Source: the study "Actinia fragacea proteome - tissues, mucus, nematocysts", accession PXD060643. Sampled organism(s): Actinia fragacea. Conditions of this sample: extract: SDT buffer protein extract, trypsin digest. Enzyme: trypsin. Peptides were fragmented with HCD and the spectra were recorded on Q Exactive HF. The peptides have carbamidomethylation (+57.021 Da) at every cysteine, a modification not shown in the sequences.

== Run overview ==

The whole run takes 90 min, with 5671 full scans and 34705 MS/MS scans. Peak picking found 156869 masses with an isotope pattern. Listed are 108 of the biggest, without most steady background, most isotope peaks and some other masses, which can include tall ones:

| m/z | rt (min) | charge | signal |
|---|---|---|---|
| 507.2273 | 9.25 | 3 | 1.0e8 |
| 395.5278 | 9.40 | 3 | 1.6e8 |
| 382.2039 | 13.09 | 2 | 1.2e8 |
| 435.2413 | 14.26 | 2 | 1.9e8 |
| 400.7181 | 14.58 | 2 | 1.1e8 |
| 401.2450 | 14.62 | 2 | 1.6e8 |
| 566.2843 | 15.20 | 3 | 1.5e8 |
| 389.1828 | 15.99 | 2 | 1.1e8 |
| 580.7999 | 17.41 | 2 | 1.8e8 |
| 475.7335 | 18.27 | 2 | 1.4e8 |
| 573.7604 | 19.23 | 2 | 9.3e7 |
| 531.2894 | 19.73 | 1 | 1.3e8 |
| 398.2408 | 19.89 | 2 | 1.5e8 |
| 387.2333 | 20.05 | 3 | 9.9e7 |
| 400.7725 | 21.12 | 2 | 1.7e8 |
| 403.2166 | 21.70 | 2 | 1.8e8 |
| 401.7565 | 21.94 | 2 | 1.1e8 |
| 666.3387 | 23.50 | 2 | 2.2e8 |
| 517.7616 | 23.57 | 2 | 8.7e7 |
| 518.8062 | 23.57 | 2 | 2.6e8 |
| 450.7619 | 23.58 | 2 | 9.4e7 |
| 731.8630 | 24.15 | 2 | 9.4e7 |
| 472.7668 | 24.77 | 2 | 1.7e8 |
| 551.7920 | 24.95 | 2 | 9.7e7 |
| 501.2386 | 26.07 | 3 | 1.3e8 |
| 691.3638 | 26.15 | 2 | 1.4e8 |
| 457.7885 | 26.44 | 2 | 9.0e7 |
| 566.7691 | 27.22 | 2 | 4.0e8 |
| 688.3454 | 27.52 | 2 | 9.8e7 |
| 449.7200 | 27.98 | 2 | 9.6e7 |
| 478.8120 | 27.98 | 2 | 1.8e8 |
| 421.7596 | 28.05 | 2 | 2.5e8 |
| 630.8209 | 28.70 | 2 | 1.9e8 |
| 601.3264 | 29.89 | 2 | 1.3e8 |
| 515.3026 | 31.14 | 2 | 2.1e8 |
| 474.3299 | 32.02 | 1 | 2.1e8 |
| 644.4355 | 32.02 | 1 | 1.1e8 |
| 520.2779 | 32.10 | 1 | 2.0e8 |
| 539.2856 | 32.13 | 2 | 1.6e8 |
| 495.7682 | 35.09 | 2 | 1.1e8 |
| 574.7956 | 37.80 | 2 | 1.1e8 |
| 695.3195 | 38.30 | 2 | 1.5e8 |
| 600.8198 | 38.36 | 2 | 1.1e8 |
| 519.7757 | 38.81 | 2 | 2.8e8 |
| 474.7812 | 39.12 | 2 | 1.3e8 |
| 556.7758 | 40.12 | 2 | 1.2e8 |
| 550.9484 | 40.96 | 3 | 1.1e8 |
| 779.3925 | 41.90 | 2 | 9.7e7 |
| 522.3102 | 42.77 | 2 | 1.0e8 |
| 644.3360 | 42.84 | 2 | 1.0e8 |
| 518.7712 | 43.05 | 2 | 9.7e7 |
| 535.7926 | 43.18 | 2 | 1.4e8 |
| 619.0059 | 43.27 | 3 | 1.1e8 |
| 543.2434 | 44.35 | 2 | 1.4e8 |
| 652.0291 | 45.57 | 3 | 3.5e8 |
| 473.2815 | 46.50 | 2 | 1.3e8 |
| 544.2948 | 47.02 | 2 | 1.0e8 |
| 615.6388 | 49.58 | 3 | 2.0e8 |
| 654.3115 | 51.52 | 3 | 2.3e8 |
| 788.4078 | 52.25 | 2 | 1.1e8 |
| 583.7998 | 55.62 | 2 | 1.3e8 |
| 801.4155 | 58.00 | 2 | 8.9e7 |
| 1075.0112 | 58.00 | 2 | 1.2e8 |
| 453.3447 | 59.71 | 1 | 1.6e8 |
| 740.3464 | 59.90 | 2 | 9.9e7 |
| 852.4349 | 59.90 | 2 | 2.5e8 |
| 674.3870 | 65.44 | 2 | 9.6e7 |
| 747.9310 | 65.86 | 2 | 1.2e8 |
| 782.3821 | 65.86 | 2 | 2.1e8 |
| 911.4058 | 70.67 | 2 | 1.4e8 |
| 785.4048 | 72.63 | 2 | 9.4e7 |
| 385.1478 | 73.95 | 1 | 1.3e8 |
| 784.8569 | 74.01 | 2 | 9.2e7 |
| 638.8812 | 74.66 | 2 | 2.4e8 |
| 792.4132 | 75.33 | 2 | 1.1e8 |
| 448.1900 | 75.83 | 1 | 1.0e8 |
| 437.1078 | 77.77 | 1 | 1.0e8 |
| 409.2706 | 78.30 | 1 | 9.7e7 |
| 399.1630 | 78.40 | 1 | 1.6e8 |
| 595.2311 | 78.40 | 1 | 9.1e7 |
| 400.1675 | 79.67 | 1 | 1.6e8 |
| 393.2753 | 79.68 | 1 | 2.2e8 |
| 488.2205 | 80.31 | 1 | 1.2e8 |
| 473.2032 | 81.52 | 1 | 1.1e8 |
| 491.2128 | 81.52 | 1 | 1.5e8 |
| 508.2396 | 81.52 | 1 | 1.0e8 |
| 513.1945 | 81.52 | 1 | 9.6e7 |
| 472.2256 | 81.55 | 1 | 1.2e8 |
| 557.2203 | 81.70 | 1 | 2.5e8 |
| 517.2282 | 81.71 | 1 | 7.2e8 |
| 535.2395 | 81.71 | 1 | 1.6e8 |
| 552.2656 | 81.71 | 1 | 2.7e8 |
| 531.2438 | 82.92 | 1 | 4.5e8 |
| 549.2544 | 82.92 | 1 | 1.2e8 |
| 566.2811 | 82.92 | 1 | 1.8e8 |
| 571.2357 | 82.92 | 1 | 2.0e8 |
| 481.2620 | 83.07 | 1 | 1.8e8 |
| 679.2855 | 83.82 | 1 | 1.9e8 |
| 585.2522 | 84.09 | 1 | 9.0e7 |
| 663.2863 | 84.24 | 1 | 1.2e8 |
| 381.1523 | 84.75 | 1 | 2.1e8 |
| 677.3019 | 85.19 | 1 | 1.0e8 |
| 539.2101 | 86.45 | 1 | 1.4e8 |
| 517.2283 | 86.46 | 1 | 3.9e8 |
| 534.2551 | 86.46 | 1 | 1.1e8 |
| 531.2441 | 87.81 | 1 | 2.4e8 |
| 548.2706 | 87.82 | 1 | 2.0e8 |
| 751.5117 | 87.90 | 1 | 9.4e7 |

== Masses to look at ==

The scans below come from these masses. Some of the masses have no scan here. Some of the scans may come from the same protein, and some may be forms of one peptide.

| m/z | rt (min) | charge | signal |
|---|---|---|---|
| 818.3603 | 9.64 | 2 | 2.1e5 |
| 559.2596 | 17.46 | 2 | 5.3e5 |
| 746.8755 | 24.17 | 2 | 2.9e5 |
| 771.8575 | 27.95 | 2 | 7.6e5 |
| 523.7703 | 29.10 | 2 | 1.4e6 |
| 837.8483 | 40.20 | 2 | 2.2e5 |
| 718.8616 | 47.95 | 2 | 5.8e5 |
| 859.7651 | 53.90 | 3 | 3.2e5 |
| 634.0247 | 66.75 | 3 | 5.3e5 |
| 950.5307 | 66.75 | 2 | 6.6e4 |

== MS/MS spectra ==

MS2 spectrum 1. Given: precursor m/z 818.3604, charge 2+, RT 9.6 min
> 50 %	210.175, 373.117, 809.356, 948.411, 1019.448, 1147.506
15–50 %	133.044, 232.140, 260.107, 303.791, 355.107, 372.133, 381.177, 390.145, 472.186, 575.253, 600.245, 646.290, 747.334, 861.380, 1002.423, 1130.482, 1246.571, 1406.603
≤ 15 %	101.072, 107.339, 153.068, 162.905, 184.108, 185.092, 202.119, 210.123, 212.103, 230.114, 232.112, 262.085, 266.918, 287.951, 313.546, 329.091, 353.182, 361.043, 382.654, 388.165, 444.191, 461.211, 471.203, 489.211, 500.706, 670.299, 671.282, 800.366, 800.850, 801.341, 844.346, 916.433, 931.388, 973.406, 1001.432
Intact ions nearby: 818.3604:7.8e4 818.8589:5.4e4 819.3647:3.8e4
Ions assigned: 1019.448 is y10+; 1147.506 is y11+; 948.411 is y9+; 809.356 is precursor-H2O++; 373.117 is b3-NH3+; 232.140 is y2+; 1130.482 is y11-NH3+; 1406.603 is y13+; 1246.571 is y12+; 861.380 is y8+; 1002.423 is y10-NH3+; 390.145 is b3+; 646.290 is y6+; 372.133 is b3-H2O+; 575.253 is y5+; 747.334 is y7+; 133.044 is Imm-C(cam); 260.107 is internal-CV; 472.186 is b4-NH3+; 600.245 is b5-NH3+; 230.114 is b2+; 101.072 is a1+; 388.165 is internal-CVQ; 461.211 is y4+; 931.388 is y9-NH3+; 232.112 is internal-CV-CO; 202.119 is a2+; 489.211 is b4+; 670.299 is b6-H2O+; 212.103 is b2-H2O+; 671.282 is b6-NH3+; 471.203 is b4-H2O+; 1001.432 is y10-H2O+; 973.406 is b9-NH3+; 844.346 is y8-NH3+; 262.085 is internal-TC
Proposed peptide: QTCVQASNTANNDGR [high, 99%]
Source protein: Uncharacterized protein LOC116296722 (LOC116296722, A0A6P8HZ03, Actinia tenebrosa)

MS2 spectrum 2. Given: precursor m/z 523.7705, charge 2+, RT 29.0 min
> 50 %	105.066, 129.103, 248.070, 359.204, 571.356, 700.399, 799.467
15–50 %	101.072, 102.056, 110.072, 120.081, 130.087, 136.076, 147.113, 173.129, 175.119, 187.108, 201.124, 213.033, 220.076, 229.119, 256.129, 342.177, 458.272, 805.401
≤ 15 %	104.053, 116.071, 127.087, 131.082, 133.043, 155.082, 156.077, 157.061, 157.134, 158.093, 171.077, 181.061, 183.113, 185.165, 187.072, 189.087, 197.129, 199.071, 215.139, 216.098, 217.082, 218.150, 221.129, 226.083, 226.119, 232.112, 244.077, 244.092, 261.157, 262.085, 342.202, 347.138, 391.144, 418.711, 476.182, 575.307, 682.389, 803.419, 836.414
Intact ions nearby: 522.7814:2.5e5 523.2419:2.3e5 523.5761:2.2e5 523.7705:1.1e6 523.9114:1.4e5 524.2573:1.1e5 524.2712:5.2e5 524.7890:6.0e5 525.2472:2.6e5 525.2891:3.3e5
Ions assigned: 700.399 is y6+; 799.467 is y7+; 248.070 is b2+; 359.204 is y3+; 571.356 is y5+; 458.272 is y4+; 175.119 is y1+; 342.177 is y3-NH3+; 102.056 is Imm-E; 201.124 is internal-VE-CO; 220.076 is a2+; 229.119 is internal-VE; 347.138 is b3+; 133.043 is Imm-C(cam); 342.202 is internal-VEL; 682.389 is y6-H2O+; 476.182 is b4+; 221.129 is y4-NH3++; 158.093 is y1-NH3+; 197.129 is internal-VP
Proposed peptide: SCVELVPSR [high, 99%]
Source protein: Uncharacterized protein LOC116296722 (LOC116296722, A0A6P8HZ03, Actinia tenebrosa)

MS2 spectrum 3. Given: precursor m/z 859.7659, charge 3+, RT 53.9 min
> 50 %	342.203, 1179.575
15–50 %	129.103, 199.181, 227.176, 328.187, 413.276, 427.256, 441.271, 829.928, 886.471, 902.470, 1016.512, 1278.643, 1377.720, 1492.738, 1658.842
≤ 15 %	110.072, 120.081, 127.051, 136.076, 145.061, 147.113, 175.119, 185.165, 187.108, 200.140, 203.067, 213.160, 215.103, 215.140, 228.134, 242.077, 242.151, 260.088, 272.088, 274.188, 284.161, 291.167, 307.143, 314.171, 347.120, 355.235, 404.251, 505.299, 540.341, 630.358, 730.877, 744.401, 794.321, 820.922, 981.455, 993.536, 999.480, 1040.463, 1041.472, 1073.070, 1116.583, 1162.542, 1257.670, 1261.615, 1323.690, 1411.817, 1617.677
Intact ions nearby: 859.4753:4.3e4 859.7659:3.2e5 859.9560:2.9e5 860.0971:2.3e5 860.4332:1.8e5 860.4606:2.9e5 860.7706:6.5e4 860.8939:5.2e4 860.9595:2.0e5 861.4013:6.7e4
Ions assigned: 829.928 is y16++; 886.471 is y17++; 129.103 is y1-H2O+; 1658.842 is y16+; 291.167 is y3+; 730.877 is y14++; 1323.690 is y13+; 242.077 is b3-H2O+; 505.299 is y5+; 820.922 is y16-H2O++; 147.113 is y1+; 110.072 is Imm-H; 145.061 is b2+; 993.536 is y19++; 127.051 is b2-H2O+; 260.088 is b3+; 347.120 is b4+; 120.081 is Imm-F; 404.251 is y4+
Proposed peptide: GSDSSGTTLIPTHGTTNNFALTIGSK [fairly high, 90%]
Source protein: Uncharacterized protein LOC116296722 (LOC116296722, A0A6P8HZ03, Actinia tenebrosa)

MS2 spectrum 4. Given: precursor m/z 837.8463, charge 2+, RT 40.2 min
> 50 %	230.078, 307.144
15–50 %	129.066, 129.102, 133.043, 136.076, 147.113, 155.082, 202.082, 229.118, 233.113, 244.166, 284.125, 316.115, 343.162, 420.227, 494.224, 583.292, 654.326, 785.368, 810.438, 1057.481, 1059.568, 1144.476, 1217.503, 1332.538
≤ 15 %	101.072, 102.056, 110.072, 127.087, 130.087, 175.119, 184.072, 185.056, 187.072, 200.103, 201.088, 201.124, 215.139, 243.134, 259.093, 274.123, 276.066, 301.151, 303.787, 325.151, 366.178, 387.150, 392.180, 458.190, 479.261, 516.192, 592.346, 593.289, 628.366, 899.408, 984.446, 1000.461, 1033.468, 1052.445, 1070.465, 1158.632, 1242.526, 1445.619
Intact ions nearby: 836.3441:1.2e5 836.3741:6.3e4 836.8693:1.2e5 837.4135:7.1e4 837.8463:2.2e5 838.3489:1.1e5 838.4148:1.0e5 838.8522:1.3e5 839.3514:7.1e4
Ions assigned: 230.078 is b2+; 307.144 is y2+; 1332.538 is y11+; 583.292 is y4+; 343.162 is b3+; 420.227 is y3+; 202.082 is a2+; 1057.481 is y9+; 147.113 is y1+; 1217.503 is y10+; 129.102 is y1-H2O+; 136.076 is Imm-Y; 133.043 is Imm-C(cam); 654.326 is y5+; 229.118 is internal-DI; 785.368 is y6+; 201.124 is internal-DI-CO; 325.151 is b3-H2O+; 458.190 is b4+; 130.087 is y1-NH3+; 276.066 is internal-DC; 899.408 is y7+; 1445.619 is y12+; 274.123 is internal-IC; 1000.461 is y8+
Proposed peptide: NDIDCGTNMAYICK [high, 99%]
Source protein: Uncharacterized protein LOC116296722 (LOC116296722, A0A6P8HZ03, Actinia tenebrosa)

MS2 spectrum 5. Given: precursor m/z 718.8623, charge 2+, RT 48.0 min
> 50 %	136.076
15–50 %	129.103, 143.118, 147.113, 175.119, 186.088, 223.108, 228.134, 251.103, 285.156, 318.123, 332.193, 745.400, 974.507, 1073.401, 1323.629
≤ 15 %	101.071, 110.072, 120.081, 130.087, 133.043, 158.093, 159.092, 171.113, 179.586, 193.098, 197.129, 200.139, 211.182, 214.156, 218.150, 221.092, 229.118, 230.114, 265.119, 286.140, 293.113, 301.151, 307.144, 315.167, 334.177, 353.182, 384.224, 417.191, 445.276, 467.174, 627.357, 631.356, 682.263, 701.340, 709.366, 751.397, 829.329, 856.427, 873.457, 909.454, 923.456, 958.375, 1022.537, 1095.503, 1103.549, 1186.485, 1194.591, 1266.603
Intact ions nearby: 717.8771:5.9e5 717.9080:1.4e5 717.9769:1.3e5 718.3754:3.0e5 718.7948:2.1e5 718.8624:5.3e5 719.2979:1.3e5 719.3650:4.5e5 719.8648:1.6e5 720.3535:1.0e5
Ions assigned: 136.076 is Imm-Y; 974.507 is y8+; 332.193 is y3+; 745.400 is y6+; 129.103 is y1-H2O+; 143.118 is a2+; 1323.629 is y11+; 147.113 is y1+; 445.276 is y4+; 1103.549 is y9+; 631.356 is y5+; 171.113 is b2+; 218.150 is y2+; 873.457 is y7+; 856.427 is y7-NH3+; 334.177 is b3+; 159.092 is Imm-W; 315.167 is y3-NH3+; 200.139 is y2-H2O+; 130.087 is y1-NH3+; 101.071 is Imm-Q; 1266.603 is y10+
Proposed peptide: IGYETQNWLNAK [high, 99%]
Source protein: Uncharacterized protein LOC116296722 (LOC116296722, A0A6P8HZ03, Actinia tenebrosa)

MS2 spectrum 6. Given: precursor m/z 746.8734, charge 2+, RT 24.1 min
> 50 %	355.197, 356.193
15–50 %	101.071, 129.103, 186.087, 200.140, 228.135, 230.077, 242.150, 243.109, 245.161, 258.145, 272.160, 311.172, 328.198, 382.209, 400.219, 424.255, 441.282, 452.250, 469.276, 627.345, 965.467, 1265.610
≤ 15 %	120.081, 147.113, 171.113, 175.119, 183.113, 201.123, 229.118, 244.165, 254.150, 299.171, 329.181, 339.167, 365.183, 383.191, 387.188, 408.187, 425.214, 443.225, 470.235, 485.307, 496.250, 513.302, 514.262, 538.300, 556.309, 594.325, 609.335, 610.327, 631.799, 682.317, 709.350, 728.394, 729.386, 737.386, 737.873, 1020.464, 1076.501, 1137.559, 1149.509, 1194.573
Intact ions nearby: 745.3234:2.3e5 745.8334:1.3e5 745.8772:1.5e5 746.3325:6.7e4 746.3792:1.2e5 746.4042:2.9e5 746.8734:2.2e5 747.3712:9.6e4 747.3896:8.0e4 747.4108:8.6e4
Ions assigned: 200.140 is a2+; 382.209 is b4-H2O+; 965.467 is y10+; 228.135 is b2+; 400.219 is b4+; 129.103 is y1-H2O+; 1265.610 is y13+; 101.071 is a1+; 272.160 is internal-VAT; 737.873 is precursor-H2O++; 594.325 is y6+; 147.113 is y1+; 1194.573 is y12+; 299.171 is b3+; 383.191 is b4-NH3+; 254.150 is internal-VAT-H2O; 120.081 is Imm-F; 1076.501 is y11-NH3+; 709.350 is y7+
Proposed peptide: QVATQGAQDGSGFVK [high, 99%]
Source protein: Uncharacterized protein LOC116296722 (LOC116296722, A0A6P8HZ03, Actinia tenebrosa)

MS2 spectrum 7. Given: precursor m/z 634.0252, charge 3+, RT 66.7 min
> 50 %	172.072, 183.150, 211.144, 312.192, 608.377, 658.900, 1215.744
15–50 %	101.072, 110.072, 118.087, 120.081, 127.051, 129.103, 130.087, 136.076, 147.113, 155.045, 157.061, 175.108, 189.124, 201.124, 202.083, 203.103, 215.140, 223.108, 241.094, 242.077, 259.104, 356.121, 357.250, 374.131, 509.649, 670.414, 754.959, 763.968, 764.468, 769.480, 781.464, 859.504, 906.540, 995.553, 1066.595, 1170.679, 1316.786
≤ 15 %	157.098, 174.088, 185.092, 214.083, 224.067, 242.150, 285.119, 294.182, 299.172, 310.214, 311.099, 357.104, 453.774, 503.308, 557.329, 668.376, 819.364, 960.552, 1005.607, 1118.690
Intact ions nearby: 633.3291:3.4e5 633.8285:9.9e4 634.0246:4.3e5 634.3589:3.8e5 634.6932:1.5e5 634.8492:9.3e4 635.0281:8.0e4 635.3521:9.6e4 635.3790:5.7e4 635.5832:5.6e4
Ions assigned: 172.072 is b2+; 183.150 is internal-PI-CO; 608.377 is y11++; 1215.744 is y11+; 211.144 is internal-PI; 312.192 is internal-PIT; 658.900 is y12++; 906.540 is y8+; 155.045 is b2-NH3+; 764.468 is y14++ 13C; 357.250 is y3+; 147.113 is y1+; 763.968 is y14++; 670.414 is y6+; 1316.786 is y12+; 130.087 is y1-NH3+; 769.480 is y7+; 241.094 is b3-H2O+; 259.104 is b3+; 129.103 is y1-H2O+; 110.072 is Imm-H; 754.959 is y14-H2O++; 202.083 is internal-NS; 242.077 is b3-NH3+; 356.121 is b4-H2O+; 215.140 is internal-IT; 374.131 is b4+; 1005.607 is y9+; 357.104 is b4-NH3+; 174.088 is internal-NS-CO; 1118.690 is y10+; 294.182 is internal-PIT-H2O; 453.774 is y8++; 503.308 is y9++; 310.214 is internal-PLV; 557.329 is y5+
Proposed peptide: GNSDPITPLVHVLAEPIK [high, 99%]
Source protein: Uncharacterized protein LOC116296722 (LOC116296722, A0A6P8HZ03, Actinia tenebrosa)

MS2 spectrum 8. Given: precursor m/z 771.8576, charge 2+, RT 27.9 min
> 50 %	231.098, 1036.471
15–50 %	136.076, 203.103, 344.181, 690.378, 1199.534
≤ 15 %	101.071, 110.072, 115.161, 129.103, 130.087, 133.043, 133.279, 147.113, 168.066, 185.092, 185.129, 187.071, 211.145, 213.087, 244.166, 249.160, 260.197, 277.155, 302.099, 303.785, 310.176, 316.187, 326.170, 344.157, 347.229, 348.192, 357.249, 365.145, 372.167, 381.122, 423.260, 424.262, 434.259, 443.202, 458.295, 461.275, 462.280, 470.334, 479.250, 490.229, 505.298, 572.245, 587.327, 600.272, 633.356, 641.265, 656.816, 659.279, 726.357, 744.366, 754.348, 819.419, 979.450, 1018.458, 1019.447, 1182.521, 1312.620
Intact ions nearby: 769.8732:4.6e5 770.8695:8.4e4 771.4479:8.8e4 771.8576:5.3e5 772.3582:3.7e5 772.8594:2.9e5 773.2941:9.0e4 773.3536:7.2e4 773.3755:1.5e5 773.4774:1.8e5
Ions assigned: 231.098 is b2+; 1036.471 is y10+; 1199.534 is y11+; 203.103 is a2+; 344.181 is b3+; 136.076 is Imm-Y; 690.378 is y7+; 249.160 is internal-IY-CO; 979.450 is y9+; 819.419 is y8+; 505.298 is y5+; 147.113 is y1+; 1312.620 is y12+; 434.259 is y4+; 129.103 is y1-H2O+; 347.229 is y3+; 277.155 is internal-IY; 326.170 is b3-H2O+; 600.272 is y11++; 130.087 is y1-NH3+; 344.157 is internal-GQAS; 260.197 is y2+; 1018.458 is y10-H2O+; 490.229 is y9++; 101.071 is Imm-Q; 1019.447 is y10-NH3+; 213.087 is b2-H2O+; 381.122 is internal-YGC; 133.043 is Imm-C(cam); 316.187 is a3+; 187.071 is internal-EG; 633.356 is y6+; 656.816 is y12++
Proposed peptide: TEIYGCEGQASSIK [high, 99%]
Source protein: Uncharacterized protein LOC116296722 (LOC116296722, A0A6P8HZ03, Actinia tenebrosa)

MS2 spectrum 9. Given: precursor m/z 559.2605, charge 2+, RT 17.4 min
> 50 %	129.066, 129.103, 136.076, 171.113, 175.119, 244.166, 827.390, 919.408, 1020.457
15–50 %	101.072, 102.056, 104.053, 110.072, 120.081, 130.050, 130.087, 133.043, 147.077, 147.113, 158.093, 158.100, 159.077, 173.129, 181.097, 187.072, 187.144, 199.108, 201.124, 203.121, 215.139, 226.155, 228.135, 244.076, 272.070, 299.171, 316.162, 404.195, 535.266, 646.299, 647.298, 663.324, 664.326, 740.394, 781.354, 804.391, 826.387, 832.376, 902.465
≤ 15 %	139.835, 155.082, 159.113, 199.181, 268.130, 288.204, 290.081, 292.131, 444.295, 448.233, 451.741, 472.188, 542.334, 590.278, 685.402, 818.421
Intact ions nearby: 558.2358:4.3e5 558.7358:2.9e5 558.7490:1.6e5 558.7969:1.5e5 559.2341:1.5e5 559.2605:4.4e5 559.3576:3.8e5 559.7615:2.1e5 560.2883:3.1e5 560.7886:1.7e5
Ions assigned: 129.103 is y1-H2O+; 919.408 is y8+; 171.113 is a2+; 244.166 is y2+; 1020.457 is y9+; 647.298 is y5+; 147.113 is y1+; 199.108 is b2+; 101.072 is Imm-Q; 404.195 is y3+; 181.097 is b2-H2O+; 832.376 is y7+; 133.043 is Imm-C(cam); 130.087 is y1-NH3+; 226.155 is y2-H2O+; 268.130 is b3-H2O+; 590.278 is y4+
Proposed peptide: PTSGQGWCPK [high, 99%]
Source protein: Uncharacterized protein LOC116296722 (LOC116296722, A0A6P8HZ03, Actinia tenebrosa)

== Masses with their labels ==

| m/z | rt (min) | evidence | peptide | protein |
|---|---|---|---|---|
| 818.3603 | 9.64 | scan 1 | QTCVQASNTANNDGR | Uncharacterized protein LOC116296722 (A0A6P8HZ03) |
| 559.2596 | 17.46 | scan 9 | PTSGQGWCPK | Uncharacterized protein LOC116296722 (A0A6P8HZ03) |
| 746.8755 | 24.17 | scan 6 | QVATQGAQDGSGFVK | Uncharacterized protein LOC116296722 (A0A6P8HZ03) |
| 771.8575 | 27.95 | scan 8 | TEIYGCEGQASSIK | Uncharacterized protein LOC116296722 (A0A6P8HZ03) |
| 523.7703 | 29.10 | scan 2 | SCVELVPSR | Uncharacterized protein LOC116296722 (A0A6P8HZ03) |
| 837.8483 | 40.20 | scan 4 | NDIDCGTNMAYICK | Uncharacterized protein LOC116296722 (A0A6P8HZ03) |
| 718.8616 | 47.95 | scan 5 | IGYETQNWLNAK | Uncharacterized protein LOC116296722 (A0A6P8HZ03) |
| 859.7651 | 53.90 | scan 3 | GSDSSGTTLIPTHGTTNNFALTIGSK | Uncharacterized protein LOC116296722 (A0A6P8HZ03) |
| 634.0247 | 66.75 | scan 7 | GNSDPITPLVHVLAEPIK | Uncharacterized protein LOC116296722 (A0A6P8HZ03) |
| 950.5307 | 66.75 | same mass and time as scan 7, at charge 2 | GNSDPITPLVHVLAEPIK | Uncharacterized protein LOC116296722 (A0A6P8HZ03) |

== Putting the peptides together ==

- Scans 1, 2, 3, 4, 5, 6, 7, 8 and 9: 9 peptides of Uncharacterized protein LOC116296722 (LOC116296722, A0A6P8HZ03, Actinia tenebrosa). These scans cover residues 597-610, 713-721, 918-943, 1095-1108, 1690-1701, 1924-1938, 2282-2291, 2355-2372 and 2463-2477 of its 2756 residues.